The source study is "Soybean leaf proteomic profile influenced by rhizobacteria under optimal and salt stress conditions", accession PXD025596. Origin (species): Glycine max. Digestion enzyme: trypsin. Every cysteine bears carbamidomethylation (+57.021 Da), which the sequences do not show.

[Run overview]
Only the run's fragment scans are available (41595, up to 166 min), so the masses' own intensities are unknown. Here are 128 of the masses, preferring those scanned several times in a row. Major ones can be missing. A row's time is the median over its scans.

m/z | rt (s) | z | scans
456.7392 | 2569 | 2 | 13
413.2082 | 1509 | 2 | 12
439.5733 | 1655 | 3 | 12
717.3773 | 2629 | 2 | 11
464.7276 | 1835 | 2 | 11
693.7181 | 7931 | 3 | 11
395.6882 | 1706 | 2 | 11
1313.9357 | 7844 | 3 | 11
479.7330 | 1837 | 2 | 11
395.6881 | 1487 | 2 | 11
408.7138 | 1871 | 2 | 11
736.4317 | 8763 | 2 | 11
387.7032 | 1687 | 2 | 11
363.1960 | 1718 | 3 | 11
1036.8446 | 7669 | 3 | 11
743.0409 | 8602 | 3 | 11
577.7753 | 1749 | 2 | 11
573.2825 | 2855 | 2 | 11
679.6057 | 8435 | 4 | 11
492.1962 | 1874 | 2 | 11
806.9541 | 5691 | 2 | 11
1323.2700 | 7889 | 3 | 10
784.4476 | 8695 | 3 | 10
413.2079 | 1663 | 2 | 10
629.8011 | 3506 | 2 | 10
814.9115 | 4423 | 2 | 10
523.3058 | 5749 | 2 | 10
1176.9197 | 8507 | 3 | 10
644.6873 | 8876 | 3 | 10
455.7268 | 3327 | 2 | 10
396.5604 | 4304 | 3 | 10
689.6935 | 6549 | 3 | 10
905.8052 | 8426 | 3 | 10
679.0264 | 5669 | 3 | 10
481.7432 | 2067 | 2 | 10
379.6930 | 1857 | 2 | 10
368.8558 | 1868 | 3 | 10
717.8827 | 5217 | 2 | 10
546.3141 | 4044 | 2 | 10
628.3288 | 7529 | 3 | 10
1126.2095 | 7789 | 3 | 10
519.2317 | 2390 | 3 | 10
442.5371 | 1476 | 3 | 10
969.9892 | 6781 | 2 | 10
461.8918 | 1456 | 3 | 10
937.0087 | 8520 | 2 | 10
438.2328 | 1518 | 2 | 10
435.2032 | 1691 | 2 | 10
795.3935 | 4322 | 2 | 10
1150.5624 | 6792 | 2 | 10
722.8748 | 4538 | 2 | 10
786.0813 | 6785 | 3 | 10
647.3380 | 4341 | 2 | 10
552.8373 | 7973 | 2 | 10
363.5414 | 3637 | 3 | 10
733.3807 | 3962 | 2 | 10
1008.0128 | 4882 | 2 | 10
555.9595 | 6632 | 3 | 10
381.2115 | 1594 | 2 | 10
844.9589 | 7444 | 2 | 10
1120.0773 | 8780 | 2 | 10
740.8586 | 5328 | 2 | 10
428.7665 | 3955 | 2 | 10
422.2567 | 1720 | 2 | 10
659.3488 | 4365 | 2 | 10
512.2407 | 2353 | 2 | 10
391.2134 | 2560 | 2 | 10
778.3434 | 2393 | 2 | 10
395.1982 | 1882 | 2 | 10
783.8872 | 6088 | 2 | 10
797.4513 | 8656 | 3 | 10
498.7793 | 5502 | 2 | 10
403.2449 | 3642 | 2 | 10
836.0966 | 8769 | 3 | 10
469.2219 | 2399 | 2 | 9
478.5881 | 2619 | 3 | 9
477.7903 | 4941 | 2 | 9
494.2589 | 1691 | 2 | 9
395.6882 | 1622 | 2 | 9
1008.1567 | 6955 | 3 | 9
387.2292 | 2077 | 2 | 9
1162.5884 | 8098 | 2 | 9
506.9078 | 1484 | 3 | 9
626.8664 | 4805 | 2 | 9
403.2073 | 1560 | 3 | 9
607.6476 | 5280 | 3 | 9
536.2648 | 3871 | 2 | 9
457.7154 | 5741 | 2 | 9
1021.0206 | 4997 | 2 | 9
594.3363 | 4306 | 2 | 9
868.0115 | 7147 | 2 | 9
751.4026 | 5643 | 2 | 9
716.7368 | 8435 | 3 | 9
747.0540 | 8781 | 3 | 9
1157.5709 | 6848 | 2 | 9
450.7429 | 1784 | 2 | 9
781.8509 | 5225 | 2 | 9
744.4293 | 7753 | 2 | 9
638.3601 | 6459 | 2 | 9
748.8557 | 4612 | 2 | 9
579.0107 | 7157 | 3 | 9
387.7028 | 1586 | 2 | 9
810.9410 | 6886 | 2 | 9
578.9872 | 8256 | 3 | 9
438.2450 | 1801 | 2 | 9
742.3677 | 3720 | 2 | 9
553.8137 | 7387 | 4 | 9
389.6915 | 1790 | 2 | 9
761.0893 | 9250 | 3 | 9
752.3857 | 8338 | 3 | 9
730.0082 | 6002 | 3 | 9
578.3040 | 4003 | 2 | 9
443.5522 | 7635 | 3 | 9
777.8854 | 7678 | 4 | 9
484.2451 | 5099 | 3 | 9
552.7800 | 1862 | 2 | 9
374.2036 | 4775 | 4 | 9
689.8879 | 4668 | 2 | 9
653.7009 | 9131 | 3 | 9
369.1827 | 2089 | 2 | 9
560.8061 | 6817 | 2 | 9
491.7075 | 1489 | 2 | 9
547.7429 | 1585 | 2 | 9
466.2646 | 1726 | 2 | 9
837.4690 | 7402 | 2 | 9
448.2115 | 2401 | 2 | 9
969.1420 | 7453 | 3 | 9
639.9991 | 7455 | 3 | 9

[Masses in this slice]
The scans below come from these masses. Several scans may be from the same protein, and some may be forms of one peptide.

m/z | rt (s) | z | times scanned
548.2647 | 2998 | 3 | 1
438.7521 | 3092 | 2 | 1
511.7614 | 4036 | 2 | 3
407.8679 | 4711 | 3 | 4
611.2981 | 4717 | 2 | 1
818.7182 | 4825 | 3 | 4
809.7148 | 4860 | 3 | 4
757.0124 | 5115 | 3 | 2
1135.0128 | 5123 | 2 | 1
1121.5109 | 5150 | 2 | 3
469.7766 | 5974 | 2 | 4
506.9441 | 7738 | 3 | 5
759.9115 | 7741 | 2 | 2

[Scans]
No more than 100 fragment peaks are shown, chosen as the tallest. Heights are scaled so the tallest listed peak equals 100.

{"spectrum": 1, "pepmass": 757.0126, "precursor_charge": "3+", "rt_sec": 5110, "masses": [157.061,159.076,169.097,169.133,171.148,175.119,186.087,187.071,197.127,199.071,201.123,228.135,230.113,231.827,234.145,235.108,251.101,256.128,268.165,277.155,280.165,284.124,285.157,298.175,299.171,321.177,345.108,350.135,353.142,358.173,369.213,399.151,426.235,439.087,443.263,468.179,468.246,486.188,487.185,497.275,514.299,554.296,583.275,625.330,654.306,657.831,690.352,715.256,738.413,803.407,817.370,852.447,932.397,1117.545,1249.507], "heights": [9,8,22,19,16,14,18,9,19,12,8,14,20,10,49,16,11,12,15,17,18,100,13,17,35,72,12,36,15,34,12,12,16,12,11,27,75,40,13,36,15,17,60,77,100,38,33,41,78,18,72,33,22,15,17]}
Candidates:
* APVTQQLPGESDNDYADFSSK - 0.99
Protein: a variant or close relative of NAD-dependent epimerase/dehydratase domain-containing protein (LOC100791076, I1JR38)
Fragment annotation: int(PGE) 284.124, y6 654.306, b7 738.413, b6 625.330, y4 468.246, y3 321.177, y7 817.370, y5 583.275, y2 234.145, b5 497.275, int(DYA) 350.135, int(TQQ) 358.173, b2 169.097, y8 932.397, int(TQ) 230.113, int(PV) 197.127, int(PV-CO) 169.133, int(PVT-H2O) 280.165, int(PVTQQ) 554.296, int(PVT) 298.175, int(PVTQ) 426.235, int(YA) 235.108, b3 268.165, b4 369.213, int(GE) 187.071, int(VT) 201.123, int(GE-CO) 159.076

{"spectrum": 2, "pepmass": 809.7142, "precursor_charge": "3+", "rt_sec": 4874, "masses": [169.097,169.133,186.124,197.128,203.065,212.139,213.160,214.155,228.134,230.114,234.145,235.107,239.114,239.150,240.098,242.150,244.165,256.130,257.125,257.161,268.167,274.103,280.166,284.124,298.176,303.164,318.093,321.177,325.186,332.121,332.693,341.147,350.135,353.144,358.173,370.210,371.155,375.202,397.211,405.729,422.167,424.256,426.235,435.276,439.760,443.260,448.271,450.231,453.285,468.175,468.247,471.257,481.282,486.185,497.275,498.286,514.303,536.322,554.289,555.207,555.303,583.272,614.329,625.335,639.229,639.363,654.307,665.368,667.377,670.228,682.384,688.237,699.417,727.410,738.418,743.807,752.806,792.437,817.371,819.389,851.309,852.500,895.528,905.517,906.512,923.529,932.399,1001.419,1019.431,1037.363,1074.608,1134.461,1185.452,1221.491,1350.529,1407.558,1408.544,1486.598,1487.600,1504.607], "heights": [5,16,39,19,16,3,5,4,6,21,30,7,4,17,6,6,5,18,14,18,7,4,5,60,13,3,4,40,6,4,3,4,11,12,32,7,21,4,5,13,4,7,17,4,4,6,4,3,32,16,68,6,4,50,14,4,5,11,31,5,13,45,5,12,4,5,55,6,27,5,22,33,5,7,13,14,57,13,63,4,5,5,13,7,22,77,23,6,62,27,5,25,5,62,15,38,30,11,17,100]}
Candidates:
* GKAPVTQQLPGESDSDYADFSSK - 0.99
Protein: NAD-dependent epimerase/dehydratase domain-containing protein (LOC100791076, I1JR38)
Fragment annotation: y14 1504.607, b9 923.529, y4 468.247, y7 817.371, y9 1019.431, y11 1221.491, int(PGE) 284.124, y14 2+ 752.806, y6 654.307, int(PGESD) 486.185, y5 583.272, y3 321.177, b2 186.124, y13 1407.558, int(TQQ) 358.173, b5 453.285, int(PVTQQ) 554.289, y2 234.145, int(PVTQQL) 667.377, y10 1134.461, y8 932.399, b9-NH3 906.512, b7 682.384, int(TQ) 230.114, int(PGES) 371.155, int(PV) 197.128, b3 257.161, b3-H2O 239.150, int(PVTQ) 426.235, y14-H2O isotope 1487.600, int(PV-CO) 169.133, int(SD) 203.065, y12 1350.529, int(QQ) 257.125, y14-H2O 2+ 743.807, int(PVT) 298.176, b8 2+ 405.729, b8-H2O 792.437, y14-H2O 1486.598, int(DYA) 350.135, b6-H2O 536.322, int(APV) 268.167, int(QQL) 370.210, b9-H2O 905.517, int(YA) 235.107, int(QL) 242.150, b7-NH3 665.368, y9-H2O 1001.419, int(TQQL) 471.257, b8-NH3 2+ 397.211, b2-NH3 169.097, int(PVT-H2O) 280.166, b5-H2O 435.276, int(QL-CO) 214.155, int(DSD) 318.093, int(GES) 274.103, y4-H2O 450.231, b7-H2O 2+ 332.693, y3-H2O 303.164

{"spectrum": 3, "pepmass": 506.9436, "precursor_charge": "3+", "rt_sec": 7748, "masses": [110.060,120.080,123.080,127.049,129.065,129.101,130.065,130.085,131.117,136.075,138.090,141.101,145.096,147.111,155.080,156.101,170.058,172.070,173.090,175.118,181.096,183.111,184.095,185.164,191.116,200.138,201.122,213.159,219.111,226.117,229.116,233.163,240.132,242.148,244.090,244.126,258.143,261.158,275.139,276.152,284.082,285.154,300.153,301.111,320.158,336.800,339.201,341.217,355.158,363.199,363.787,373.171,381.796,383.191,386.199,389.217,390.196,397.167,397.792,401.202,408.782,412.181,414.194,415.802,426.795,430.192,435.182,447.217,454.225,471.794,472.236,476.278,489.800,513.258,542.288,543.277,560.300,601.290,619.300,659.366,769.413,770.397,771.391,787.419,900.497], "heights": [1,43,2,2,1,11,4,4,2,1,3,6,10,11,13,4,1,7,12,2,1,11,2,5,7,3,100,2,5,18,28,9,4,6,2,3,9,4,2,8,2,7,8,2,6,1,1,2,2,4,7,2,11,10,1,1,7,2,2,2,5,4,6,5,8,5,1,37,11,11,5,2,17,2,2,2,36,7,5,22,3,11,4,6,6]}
Candidates:
* DLATAFIQVLGNEK - 0.99
Protein: a variant or close relative of NAD-dependent epimerase/dehydratase domain-containing protein (LOC100791076, I1JR38)
Fragment annotation: a2 201.122, imm. F 120.080, y4 447.217, y5 560.300, b2 229.116, y6 659.366, int(ATA-H2O) 226.117, int(AT-H2O) 155.080, int(AT) 173.090, y7-NH3 770.397, y1-H2O 129.101, y1 147.111, b5-H2O 454.225, b4-H2O 383.191, int(AT-CO) 145.096, y2-H2O 258.143, int(FI-CO) 233.163, y2 276.152, b3 300.153, y3 390.196, int(LGN) 285.154, int(AF-CO) 191.116, int(GN) 172.070, b6-H2O 601.290, y8 900.497, int(IQ) 242.148, int(TAF) 320.158, y7 787.419, int(LGNE) 414.194, int(AF) 219.111, b6 619.300, y4-NH3 430.192, b5 472.236, int(VL-CO) 185.164, int(FI) 261.158, y1-NH3 130.085, y2-NH3 2+ 130.065, int(ATA) 244.126, y7-H2O 769.413, y5-NH3 543.277, int(NE) 244.090, int(GNE) 301.111, y3-NH3 373.171, b4 401.202, y5-H2O 542.288, int(VL) 213.159, int(IQV) 341.217, int(FIQ) 389.217

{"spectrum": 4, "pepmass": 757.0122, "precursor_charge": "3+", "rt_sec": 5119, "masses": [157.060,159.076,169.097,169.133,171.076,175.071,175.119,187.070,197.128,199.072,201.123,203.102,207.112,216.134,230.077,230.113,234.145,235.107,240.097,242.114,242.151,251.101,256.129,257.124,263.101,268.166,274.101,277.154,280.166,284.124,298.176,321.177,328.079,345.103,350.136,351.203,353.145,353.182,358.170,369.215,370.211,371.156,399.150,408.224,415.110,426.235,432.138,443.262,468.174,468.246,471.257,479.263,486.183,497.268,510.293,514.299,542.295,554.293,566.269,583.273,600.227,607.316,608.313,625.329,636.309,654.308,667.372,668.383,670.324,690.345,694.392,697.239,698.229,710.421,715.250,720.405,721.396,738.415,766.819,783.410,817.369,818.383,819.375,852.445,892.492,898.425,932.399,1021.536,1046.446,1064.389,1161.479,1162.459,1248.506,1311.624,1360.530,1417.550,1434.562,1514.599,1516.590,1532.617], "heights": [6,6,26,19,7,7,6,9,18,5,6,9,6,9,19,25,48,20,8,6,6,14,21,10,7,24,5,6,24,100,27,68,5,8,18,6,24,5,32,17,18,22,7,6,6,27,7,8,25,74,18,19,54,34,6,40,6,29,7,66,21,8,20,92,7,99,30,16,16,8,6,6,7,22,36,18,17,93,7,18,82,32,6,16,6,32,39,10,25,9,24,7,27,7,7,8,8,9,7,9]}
The same precursor as scan 1 and at about the same time. Shared peaks include that scan's b7, y2, y3, y4, y5, y6, y7 and y8.
Candidates:
* APVTQQLPGESDNDYADFSSK - 0.99
Protein: a variant or close relative of NAD-dependent epimerase/dehydratase domain-containing protein (LOC100791076, I1JR38)
Fragment annotation: int(PGE) 284.124, y6 654.308, b7 738.415, b6 625.329, y7 817.369, y4 468.246, y3 321.177, y5 583.273, int(PGESD) 486.183, y2 234.145, y8 932.399, b5 497.268, int(TQQ) 358.170, int(PVTQQ) 554.293, int(PVTQ) 426.235, y11 1248.506, int(PVT) 298.176, b2 169.097, y9 1046.446, int(TQ) 230.113, b3 268.166, int(PVT-H2O) 280.166, y10 1161.479, a7 710.421, int(PGES) 371.156, int(PGESDN) 600.227, b6-NH3 608.313, int(YA) 235.107, int(DN) 230.077, int(PV-CO) 169.133, b5-H2O 479.263, b7-H2O 720.405, int(QQL) 370.211, int(TQQL) 471.257, int(PV) 197.128, int(DYA) 350.136, b7-NH3 721.396, b4 369.215, int(QQ) 257.124, b10 1021.536, int(GE) 187.070, y2-H2O 216.134, y14-NH3 1514.599, y13 1434.562, b6-H2O 607.316, y13-NH3 1417.550, int(DND) 345.103, int(SDND) 432.138, y12-NH3 1360.530, int(SS) 175.071, int(DF) 263.101, y6-H2O 636.309, b9 892.492, int(VT) 201.123, int(YA-CO) 207.112, b4-H2O 351.203, int(QL) 242.151, int(GE-CO) 159.076, int(SS-H2O) 157.060, int(GES) 274.101

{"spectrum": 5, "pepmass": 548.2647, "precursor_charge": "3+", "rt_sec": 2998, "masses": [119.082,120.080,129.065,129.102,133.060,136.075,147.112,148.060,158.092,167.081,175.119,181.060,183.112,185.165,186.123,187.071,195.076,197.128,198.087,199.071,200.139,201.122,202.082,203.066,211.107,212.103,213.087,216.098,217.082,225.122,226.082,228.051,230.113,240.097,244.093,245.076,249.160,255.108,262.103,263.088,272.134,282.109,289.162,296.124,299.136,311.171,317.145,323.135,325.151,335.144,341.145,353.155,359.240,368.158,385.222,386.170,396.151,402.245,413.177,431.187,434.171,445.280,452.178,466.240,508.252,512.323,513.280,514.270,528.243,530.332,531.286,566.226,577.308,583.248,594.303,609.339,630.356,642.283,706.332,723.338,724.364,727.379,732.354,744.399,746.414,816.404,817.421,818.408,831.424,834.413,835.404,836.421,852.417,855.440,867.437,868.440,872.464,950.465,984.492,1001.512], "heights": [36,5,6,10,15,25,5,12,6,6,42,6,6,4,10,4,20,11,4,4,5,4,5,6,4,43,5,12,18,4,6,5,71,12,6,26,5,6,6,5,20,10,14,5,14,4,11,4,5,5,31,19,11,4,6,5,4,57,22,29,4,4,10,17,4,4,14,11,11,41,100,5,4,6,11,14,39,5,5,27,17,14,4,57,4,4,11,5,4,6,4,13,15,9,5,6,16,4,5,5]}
Candidates:
* TQSNPNEQNVELNR - 0.99
Protein: Cytochrome b559 subunit alpha (GLYMA_12G232700, K7LWI6)
Fragment annotation: y4 531.286, b2 230.113, y6 744.399, y3 402.245, b2-H2O 212.103, y1 175.119, y5 630.356, int(PNE) 341.145, b4 431.187, b4-H2O 413.177, y2-NH3 272.134, y7 872.464, y2 289.162, b3-H2O 299.136, y4-H2O 513.280, y6-NH3 727.379, int(QS) 216.098, b3 317.145, b5 528.243, y1-NH3 158.092, int(PNEQN) 583.248, y3-NH3 385.222, int(NE) 244.093, int(NE-H2O) 226.082, int(SN) 202.082, b2-NH3 213.087, b6 642.283, int(QS-H2O) 198.087, int(PNE-H2O) 323.135

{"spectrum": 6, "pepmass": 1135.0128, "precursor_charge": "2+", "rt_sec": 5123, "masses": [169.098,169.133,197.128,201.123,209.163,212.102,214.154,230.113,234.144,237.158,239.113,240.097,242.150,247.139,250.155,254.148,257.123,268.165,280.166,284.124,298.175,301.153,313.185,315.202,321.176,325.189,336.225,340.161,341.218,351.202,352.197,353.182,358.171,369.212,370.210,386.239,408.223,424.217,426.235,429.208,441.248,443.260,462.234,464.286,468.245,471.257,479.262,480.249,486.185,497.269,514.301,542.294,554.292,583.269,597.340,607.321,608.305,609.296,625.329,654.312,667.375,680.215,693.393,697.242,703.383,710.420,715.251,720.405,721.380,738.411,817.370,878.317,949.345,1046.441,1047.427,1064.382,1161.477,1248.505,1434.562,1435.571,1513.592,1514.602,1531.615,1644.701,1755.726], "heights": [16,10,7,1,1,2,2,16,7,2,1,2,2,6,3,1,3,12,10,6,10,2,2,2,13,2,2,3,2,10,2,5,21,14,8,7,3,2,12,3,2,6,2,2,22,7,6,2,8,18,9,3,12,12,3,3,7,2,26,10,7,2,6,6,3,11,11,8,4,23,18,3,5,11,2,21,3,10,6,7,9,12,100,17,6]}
Same neutral mass as scan 4, in a different charge state and at about the same time. Recurring here: scan 4's y4, y5, y6, y7, y9, y10, y11 and y13.
Candidates:
* APVTQQLPGESDNDYADFSSK - 0.99
Protein: a variant or close relative of NAD-dependent epimerase/dehydratase domain-containing protein (LOC100791076, I1JR38)
Fragment annotation: y14 1531.615, b6 625.329, b7 738.411, y4 468.245, int(TQQ) 358.171, y7 817.370, b5 497.269, y15 1644.701, b2 169.098, int(TQ) 230.113, b4 369.212, y3 321.176, y5 583.269, int(PVTQ) 426.235, int(PVTQQ) 554.292, b3 268.165, y14-NH3 1514.602, y9 1046.441, a7 710.420, int(PVT-H2O) 280.166, y6 654.312, int(PV-CO) 169.133, b4-H2O 351.202, y11 1248.505, int(PVT) 298.175, y14-H2O 1513.592, b7-H2O 720.405, int(QQL) 370.210, int(PGESD) 486.185, b6-NH3 608.305, y13 isotope 1435.571, y2 234.144, int(PV) 197.128, int(TQQL) 471.257, int(PVTQQL) 667.375, b5-H2O 479.262, int(PGE) 284.124, y13 1434.562, y16-NH3 1755.726, b7-NH3 721.380, b3-H2O 250.155, int(QQ) 257.123, y10 1161.477, b6-H2O 607.321, int(TQQ-H2O) 340.161, b5-NH3 480.249, int(QL-CO) 214.154, int(QL) 242.150, a4 341.218, int(TQ-H2O) 212.102, int(VT) 201.123

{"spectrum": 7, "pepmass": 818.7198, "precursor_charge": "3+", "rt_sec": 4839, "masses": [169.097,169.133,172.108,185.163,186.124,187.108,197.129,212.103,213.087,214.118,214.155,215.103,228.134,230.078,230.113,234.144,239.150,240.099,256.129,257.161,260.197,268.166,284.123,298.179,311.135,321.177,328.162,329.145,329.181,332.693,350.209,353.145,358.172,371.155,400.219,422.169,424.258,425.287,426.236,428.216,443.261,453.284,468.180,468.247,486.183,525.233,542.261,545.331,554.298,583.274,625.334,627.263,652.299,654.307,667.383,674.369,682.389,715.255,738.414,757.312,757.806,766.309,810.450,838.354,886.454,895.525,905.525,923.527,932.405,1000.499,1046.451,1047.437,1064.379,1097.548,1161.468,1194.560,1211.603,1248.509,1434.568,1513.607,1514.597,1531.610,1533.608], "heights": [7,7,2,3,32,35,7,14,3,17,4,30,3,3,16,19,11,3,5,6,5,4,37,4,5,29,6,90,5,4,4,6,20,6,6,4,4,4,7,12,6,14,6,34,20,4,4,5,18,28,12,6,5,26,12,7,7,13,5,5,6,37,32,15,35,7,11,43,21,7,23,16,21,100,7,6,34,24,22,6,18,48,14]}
Compared with scan 1, the neutral mass is about 185.12 Da heavier. The peaks in common include scan 1's y2, y3, y4, y5, y6 and y8. Moved by the same mass: scan 1's b3 to 453.284 (b5 here), b5 to 682.389 (b7 here), b6 to 810.450 (b8 here), b7 to 923.527 (b9 here).
Candidates:
* GKAPVTQQLPGESDNDYADFSSK - 0.99
Protein: a variant or close relative of NAD-dependent epimerase/dehydratase domain-containing protein (LOC100791076, I1JR38)
Fragment annotation: y14 1531.610, b9 923.527, int(PGE) 284.123, y14 2+ 766.309, y4 468.247, b8 810.450, b2 186.124, y3 321.177, y5 583.274, y6 654.307, y11 1248.509, y9 1046.451, y13 1434.568, y8 932.405, int(PGESD) 486.183, int(TQQ) 358.172, y2 234.144, y14-NH3 1514.597, int(PVTQQ) 554.298, int(TQ) 230.113, int(TQ-H2O) 212.103, b5 453.284, int(PVTQQL) 667.383, b9-H2O 905.525, b3-H2O 239.150, b2-NH3 169.097, int(PV-CO) 169.133, y10 1161.468, int(PVTQ) 426.236, int(PV) 197.129, b7 682.389, y14-H2O 1513.607, y14-NH3 2+ 757.806, int(PGES) 371.155, b3 257.161, int(VTQ) 329.181, y14-H2O 2+ 757.312, a5 425.287, int(PVT) 298.179, int(APV) 268.166, b7-H2O 2+ 332.693, int(DN) 230.078

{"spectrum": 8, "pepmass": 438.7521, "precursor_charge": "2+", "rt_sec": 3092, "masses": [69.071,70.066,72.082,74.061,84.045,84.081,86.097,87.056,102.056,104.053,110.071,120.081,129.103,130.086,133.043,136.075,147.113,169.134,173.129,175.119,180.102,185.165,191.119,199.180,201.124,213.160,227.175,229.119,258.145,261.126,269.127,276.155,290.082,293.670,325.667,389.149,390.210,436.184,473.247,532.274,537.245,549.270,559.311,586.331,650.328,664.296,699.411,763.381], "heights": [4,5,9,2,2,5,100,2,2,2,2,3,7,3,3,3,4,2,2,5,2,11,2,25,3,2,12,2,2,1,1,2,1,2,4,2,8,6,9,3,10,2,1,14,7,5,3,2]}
Candidates:
* ILIM[Oxidation]GGTR - 0.98
Protein: NAD-dependent epimerase/dehydratase domain-containing protein (LOC100791076, I1JR38)
Fragment annotation: imm. L/I 86.097, a2 199.180, y6-CH4SO 586.331, b2 227.175, y5 537.245, y5-CH4SO 473.247, y4 390.210, y6 650.328, y1 175.119, y6 2+ 325.667, y7-CH4SO 699.411, imm. T 74.061, y6-CH4SO 2+ 293.670, imm. M 104.053, y5 2+ 269.127, int(IM[Oxidation]) 261.126

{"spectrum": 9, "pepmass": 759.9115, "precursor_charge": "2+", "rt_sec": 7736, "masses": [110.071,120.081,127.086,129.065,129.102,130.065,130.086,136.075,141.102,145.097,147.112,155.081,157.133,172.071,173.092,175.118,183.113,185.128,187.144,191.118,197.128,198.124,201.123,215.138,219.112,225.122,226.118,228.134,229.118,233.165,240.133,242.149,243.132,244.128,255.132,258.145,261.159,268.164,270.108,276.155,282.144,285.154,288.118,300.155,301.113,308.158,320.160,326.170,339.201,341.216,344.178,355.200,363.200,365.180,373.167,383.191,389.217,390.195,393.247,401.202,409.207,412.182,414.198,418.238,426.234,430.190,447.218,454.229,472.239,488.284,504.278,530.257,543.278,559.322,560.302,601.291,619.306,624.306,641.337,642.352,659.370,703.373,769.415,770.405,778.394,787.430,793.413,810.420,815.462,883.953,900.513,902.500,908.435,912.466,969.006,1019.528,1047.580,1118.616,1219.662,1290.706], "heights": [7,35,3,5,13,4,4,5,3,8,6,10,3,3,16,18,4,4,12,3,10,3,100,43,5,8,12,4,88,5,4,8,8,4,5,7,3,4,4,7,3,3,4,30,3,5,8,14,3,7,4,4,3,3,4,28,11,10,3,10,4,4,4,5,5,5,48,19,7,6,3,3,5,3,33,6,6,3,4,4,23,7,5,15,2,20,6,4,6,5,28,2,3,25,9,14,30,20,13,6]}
Same neutral mass as scan 3, in a different charge state and at about the same time. The peaks in common include that scan's y1, y2, y3, y4, y5, y6, y7 and y8.
Candidates:
* DLATAFIQVLGNEK - 0.99
Protein: a variant or close relative of NAD-dependent epimerase/dehydratase domain-containing protein (LOC100791076, I1JR38)
Fragment annotation: a2 201.123, b2 229.118, y4 447.218, imm. F 120.081, y5 560.302, b3 300.155, y9 1047.580, y8 900.513, b4-H2O 383.191, y6 659.370, y10 1118.616, y7 787.430, b5-H2O 454.229, int(AT) 173.092, y7-NH3 770.405, y11 1219.662, y1-H2O 129.102, int(ATA-H2O) 226.118, int(FIQ) 389.217, int(AT-H2O) 155.081, b4 401.202, y3 390.195, int(IQ) 242.149, int(AT-CO) 145.097, int(TAF) 320.160, int(IQV) 341.216, b5 472.239, y2 276.155, y2-H2O 258.145, b6-H2O 601.291, y12 1290.706, int(FIQV) 488.284, b6 619.306, y1 147.112, int(AF) 219.112, int(FI-CO) 233.165, y7-H2O 769.415, y4-NH3 430.190, y5-NH3 543.278, int(LA) 185.128, int(LGNE) 414.198, y3-NH3 373.167, y1-NH3 130.086, int(ATA) 244.128, int(QV) 228.134, int(LA-CO) 157.133, int(FI) 261.159, int(LGN) 285.154, int(AF-CO) 191.118, int(GNE) 301.113, b3-H2O 282.144, int(GN) 172.071

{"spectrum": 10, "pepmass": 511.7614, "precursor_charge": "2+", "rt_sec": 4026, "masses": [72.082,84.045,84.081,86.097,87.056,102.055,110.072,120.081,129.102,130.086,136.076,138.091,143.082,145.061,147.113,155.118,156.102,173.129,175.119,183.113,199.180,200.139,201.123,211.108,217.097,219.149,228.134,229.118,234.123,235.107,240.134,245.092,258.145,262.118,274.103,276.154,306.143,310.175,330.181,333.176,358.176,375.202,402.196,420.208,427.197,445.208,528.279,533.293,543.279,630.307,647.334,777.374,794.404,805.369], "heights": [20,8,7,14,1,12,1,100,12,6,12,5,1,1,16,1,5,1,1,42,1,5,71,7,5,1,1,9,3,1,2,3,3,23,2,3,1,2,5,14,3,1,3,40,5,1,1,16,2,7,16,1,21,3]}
Candidates:
* EVFNISGEK - 0.99
Protein: a variant or close relative of NAD-dependent epimerase/dehydratase domain-containing protein (LOC100791076, I1JR38)
Fragment annotation: imm. F 120.081, a2 201.123, y4 420.208, int(FN) 262.118, y7 794.404, imm. V 72.082, y5 533.293, y1 147.113, y6 647.334, imm. L/I 86.097, y3 333.176, a1 102.055, y1-H2O 129.102, b2 229.118, imm. E-H2O 84.045, imm. K-NH3 84.081, y6-NH3 630.307, b2-H2O 211.108, y1-NH3 130.086, int(NI-CO) 200.139, y2-H2O 258.145, int(FN-CO) 234.123, y2 276.154, y4-H2O 402.196, b3-H2O 358.176, int(SGE) 274.103, int(NI) 228.134, imm. N 87.056, y7-NH3 777.374, int(FNI) 375.202, int(SG) 145.061

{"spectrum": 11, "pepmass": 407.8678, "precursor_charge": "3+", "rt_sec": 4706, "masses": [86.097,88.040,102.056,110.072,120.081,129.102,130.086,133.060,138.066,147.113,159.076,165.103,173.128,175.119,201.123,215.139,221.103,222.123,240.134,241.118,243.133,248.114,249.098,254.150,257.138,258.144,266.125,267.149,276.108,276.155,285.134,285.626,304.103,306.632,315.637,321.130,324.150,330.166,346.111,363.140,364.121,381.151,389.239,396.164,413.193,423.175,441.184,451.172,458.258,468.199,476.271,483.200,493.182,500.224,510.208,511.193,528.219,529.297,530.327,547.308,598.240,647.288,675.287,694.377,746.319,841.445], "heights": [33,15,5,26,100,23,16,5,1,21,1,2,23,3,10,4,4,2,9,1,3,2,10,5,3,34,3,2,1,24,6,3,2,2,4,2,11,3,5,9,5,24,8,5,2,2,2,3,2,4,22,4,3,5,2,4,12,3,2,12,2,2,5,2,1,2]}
Candidates:
* DQHFFASIEK - 0.99
Protein: a variant or close relative of NAD-dependent epimerase/dehydratase domain-containing protein (LOC100791076, I1JR38)
Fragment annotation: imm. F 120.081, y2-H2O 258.144, imm. L/I 86.097, imm. H 110.072, y2 276.155, b3 381.151, y1-H2O 129.102, int(SI-CO) 173.128, y4 476.271, y1 147.113, y1-NH3 130.086, a1 88.040, b4 528.219, y5 547.308, int(SI) 201.123, b3-H2O 363.140, y3 389.239, int(HF) 285.134, b3-NH3 364.121, a4 500.224, imm. E 102.056, b5 675.287, int(IE-CO) 215.139, b4-NH3 511.193, int(HF-CO) 257.138, int(IE) 243.133, int(QH) 266.125, int(SIE) 330.166, y5-H2O 529.297, a5 647.288, int(QHF) 413.193, y4-H2O 458.258, y6 694.377, b4-H2O 510.208, y7 841.445, b6 746.319, int(AS) 159.076

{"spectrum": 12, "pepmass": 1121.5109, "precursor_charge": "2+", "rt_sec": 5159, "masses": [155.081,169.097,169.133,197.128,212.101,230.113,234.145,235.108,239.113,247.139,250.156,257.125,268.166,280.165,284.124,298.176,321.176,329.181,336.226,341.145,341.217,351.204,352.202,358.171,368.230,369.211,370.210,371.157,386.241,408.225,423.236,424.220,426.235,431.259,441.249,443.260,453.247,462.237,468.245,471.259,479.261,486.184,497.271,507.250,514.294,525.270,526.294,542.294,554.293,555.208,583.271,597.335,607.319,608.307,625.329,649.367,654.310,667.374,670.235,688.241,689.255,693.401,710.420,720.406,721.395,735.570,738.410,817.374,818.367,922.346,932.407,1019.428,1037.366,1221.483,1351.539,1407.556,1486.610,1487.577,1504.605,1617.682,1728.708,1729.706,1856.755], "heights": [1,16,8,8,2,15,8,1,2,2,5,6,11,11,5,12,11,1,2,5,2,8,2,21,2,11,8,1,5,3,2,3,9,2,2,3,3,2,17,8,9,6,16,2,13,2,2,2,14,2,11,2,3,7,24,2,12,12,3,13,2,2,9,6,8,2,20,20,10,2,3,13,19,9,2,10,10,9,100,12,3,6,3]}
Relative to scan 2, this peptide measures about 185.11 Da lighter. The peaks in common include scan 2's y5, y6, y7, y8, y9, y11, y13 and y14. Shifted by that mass: scan 2's b5 to 268.166 (b3 here), b7 to 497.271 (b5 here), b9 to 738.410 (b7 here).
Candidates:
* APVTQQLPGESDSDYADFSSK - 0.99
Protein: NAD-dependent epimerase/dehydratase domain-containing protein (LOC100791076, I1JR38)
Fragment annotation: y14 1504.605, b6 625.329, int(TQQ) 358.171, b7 738.410, y7 817.374, y4 468.245, b5 497.271, b2 169.097, int(TQ) 230.113, int(PVTQQ) 554.293, y9 1019.428, y6 654.310, int(PVT) 298.176, int(PVTQQL) 667.374, y15 1617.682, b3 268.166, int(PVT-H2O) 280.165, b4 369.211, y5 583.271, y3 321.176, y13 1407.556, y14-H2O 1486.610, int(PVTQ) 426.235, a7 710.420, y11 1221.483, y14-NH3 1487.577, b5-H2O 479.261, b7-NH3 721.395, int(PV-CO) 169.133, int(PV) 197.128, int(QQL) 370.210, y2 234.145, b4-H2O 351.204, int(TQQL) 471.259, b6-NH3 608.307, int(QQ) 257.125, b7-H2O 720.406, int(PGESD) 486.184, y16-NH3 isotope 1729.706, int(PGE) 284.124, b3-H2O 250.156, y16-NH3 1728.708, b6-H2O 607.319, y8 932.407, a6 597.335, a4 341.217, int(TQ-H2O) 212.101, int(VTQ) 329.181, int(PGES) 371.157, int(PG) 155.081, int(YA) 235.108

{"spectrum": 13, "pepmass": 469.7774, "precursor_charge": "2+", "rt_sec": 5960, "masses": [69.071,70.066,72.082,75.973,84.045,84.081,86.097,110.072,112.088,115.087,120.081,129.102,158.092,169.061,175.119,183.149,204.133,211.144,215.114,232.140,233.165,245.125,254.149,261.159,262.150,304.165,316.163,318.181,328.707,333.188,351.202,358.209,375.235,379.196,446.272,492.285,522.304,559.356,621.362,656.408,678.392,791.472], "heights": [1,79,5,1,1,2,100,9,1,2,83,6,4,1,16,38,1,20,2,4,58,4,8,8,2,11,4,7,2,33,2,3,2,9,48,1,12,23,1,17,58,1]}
Candidates:
* FIGVFLSR - 0.99
Protein: NAD-dependent epimerase/dehydratase domain-containing protein (LOC100791076, I1JR38)
Fragment annotation: imm. L/I 86.097, imm. F 120.081, a2 233.165, y6 678.392, y1 175.119, y4 522.304, int(GVF) 304.165, b2 261.159, b3 318.181, imm. V 72.082, y1-NH3 158.092, y2-NH3 245.125, y3-NH3 358.209, y3 375.235, y2 262.150, y7 791.472, imm. R-NH3 112.088

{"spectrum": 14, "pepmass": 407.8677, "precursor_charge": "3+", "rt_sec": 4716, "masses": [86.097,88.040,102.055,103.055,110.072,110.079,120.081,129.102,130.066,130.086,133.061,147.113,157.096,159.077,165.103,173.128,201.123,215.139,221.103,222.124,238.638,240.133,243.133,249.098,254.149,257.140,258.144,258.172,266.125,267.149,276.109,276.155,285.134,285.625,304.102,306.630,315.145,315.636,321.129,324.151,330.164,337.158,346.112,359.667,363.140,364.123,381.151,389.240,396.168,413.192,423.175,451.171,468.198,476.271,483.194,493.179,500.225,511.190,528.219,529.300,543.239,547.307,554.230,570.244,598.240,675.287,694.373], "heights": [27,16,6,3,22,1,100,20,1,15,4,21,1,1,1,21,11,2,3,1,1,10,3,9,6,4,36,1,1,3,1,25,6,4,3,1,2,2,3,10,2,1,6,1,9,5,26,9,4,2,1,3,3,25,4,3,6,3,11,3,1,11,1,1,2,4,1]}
Same precursor as scan 11 and at about the same time. Recurring here: scan 11's b4, b5, y1, y2, y3, y4, y5 and y6.
Candidates:
* DQHFFASIEK - 0.99
Protein: a variant or close relative of NAD-dependent epimerase/dehydratase domain-containing protein (LOC100791076, I1JR38)
Fragment annotation: imm. F 120.081, y2-H2O 258.144, imm. L/I 86.097, b3 381.151, y2 276.155, y4 476.271, imm. H 110.072, int(SI-CO) 173.128, y1 147.113, y1-H2O 129.102, a1 88.040, y1-NH3 130.086, b4 528.219, int(SI) 201.123, y5 547.307, y3 389.240, b3-H2O 363.140, int(HF) 285.134, a4 500.225, imm. E 102.055, b3-NH3 364.123, b5 675.287, int(HF-CO) 257.140, int(IE) 243.133, b4-NH3 511.190, y5-H2O 529.300, int(IE-CO) 215.139, int(SIE) 330.164, int(QHF) 413.192, int(AS) 159.077, int(QH) 266.125, y2-NH3 2+ 130.066, y6 694.373, y4 2+ 238.638

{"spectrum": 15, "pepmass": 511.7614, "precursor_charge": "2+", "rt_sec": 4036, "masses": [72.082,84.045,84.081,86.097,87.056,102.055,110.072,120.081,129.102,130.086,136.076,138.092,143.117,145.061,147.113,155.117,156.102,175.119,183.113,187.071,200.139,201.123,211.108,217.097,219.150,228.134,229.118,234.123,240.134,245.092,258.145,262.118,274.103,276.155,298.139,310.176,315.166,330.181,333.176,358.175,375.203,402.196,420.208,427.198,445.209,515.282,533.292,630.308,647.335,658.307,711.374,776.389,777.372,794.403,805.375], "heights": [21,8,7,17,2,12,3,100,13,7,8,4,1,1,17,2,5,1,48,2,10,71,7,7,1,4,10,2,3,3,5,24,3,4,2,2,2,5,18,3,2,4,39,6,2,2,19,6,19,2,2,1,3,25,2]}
Same precursor as scan 10 and at about the same time. The peaks in common include that scan's b2, y1, y2, y3, y4, y5, y6 and y7.
Candidates:
* EVFNISGEK - 0.99
Protein: a variant or close relative of NAD-dependent epimerase/dehydratase domain-containing protein (LOC100791076, I1JR38)
Fragment annotation: imm. F 120.081, a2 201.123, y4 420.208, y7 794.403, int(FN) 262.118, imm. V 72.082, y5 533.292, y6 647.335, y3 333.176, y1 147.113, imm. L/I 86.097, y1-H2O 129.102, a1 102.055, b2 229.118, int(NI-CO) 200.139, imm. E-H2O 84.045, y1-NH3 130.086, b2-H2O 211.108, imm. K-NH3 84.081, y6-NH3 630.308, y2-H2O 258.145, int(NI) 228.134, y2 276.155, y4-H2O 402.196, y7-NH3 777.372, b3-H2O 358.175, int(SGE) 274.103, y3-H2O 315.166, int(GE) 187.071, y5-H2O 515.282, imm. N 87.056, int(FNI) 375.203, int(FN-CO) 234.123, int(SG) 145.061, y7-H2O 776.389

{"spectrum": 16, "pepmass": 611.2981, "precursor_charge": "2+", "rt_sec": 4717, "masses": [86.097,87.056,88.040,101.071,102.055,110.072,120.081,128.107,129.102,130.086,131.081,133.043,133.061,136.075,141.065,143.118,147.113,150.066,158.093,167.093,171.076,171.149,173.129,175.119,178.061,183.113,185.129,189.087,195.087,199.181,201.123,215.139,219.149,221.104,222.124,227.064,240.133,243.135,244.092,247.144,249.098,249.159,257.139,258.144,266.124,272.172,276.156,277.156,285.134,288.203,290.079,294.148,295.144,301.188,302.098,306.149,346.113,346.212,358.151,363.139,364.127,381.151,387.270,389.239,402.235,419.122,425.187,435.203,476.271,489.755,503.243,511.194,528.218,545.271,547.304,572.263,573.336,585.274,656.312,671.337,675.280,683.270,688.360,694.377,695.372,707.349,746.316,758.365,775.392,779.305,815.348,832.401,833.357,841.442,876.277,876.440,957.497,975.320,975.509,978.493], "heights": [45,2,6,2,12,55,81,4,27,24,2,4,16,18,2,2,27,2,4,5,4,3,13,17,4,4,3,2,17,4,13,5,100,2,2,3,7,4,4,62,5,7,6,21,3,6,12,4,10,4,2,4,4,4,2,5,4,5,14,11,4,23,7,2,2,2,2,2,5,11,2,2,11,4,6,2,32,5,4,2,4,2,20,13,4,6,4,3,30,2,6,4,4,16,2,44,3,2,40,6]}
The same neutral mass as scan 11, in a different charge state and at about the same time. The peaks in common include that scan's b6, y1, y2, y3, y4, y5, y6 and y7.
Candidates:
* DQHFFASIEK - 0.99
Protein: a variant or close relative of NAD-dependent epimerase/dehydratase domain-containing protein (LOC100791076, I1JR38)
Fragment annotation: imm. F 120.081, imm. H 110.072, imm. L/I 86.097, y1-H2O 129.102, y1 147.113, y1-NH3 130.086, b3 381.151, y2-H2O 258.144, y7 841.442, y6 694.377, y2 276.156, imm. E 102.055, b4 528.218, y8 2+ 489.755, b3-H2O 363.139, b7-H2O 815.348, a1 88.040, y8 978.493, y5 547.304, y4 476.271, b5 675.280, b3-NH3 364.127, b7 833.357, b6 746.316, b2 244.092, y9-NH3 2+ 545.271, b2-NH3 227.064, imm. Q 101.071, b4-NH3 511.194, int(HFFA) 503.243, y3 389.239
Looks chimeric with: GHYLNATAGTCEEMM[Oxidation]K/3 at m/z 610.26, with b2 195.087, y2 294.148, b3 358.151, y3 425.187, b5 585.274, b6 656.312, y5 683.270

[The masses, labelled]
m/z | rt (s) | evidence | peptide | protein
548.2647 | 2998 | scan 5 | TQSNPNEQNVELNR | Cytochrome b559 subunit alpha (K7LWI6)
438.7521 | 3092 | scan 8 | ILIM[Oxidation]GGTR | NAD-dependent epimerase/dehydratase domain-containing protein (I1JR38)
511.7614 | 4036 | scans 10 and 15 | EVFNISGEK | a variant or close relative of NAD-dependent epimerase/dehydratase domain-containing protein (I1JR38)
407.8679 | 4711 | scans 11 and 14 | DQHFFASIEK | a variant or close relative of NAD-dependent epimerase/dehydratase domain-containing protein (I1JR38)
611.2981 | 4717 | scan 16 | DQHFFASIEK | a variant or close relative of NAD-dependent epimerase/dehydratase domain-containing protein (I1JR38)
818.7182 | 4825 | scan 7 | GKAPVTQQLPGESDNDYADFSSK | a variant or close relative of NAD-dependent epimerase/dehydratase domain-containing protein (I1JR38)
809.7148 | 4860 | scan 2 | GKAPVTQQLPGESDSDYADFSSK | NAD-dependent epimerase/dehydratase domain-containing protein (I1JR38)
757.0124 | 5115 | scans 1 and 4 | APVTQQLPGESDNDYADFSSK | a variant or close relative of NAD-dependent epimerase/dehydratase domain-containing protein (I1JR38)
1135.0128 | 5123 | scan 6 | APVTQQLPGESDNDYADFSSK | a variant or close relative of NAD-dependent epimerase/dehydratase domain-containing protein (I1JR38)
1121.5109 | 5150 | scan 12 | APVTQQLPGESDSDYADFSSK | NAD-dependent epimerase/dehydratase domain-containing protein (I1JR38)
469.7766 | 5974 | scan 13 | FIGVFLSR | NAD-dependent epimerase/dehydratase domain-containing protein (I1JR38)
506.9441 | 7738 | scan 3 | DLATAFIQVLGNEK | a variant or close relative of NAD-dependent epimerase/dehydratase domain-containing protein (I1JR38)
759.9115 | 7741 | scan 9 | DLATAFIQVLGNEK | a variant or close relative of NAD-dependent epimerase/dehydratase domain-containing protein (I1JR38)

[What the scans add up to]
- Scans 1, 2, 3, 4, 6, 7, 8, 9, 10, 11, 12, 13, 14, 15 and 16: 9 peptides of NAD-dependent epimerase/dehydratase domain-containing protein (LOC100791076, I1JR38) or of its close relatives.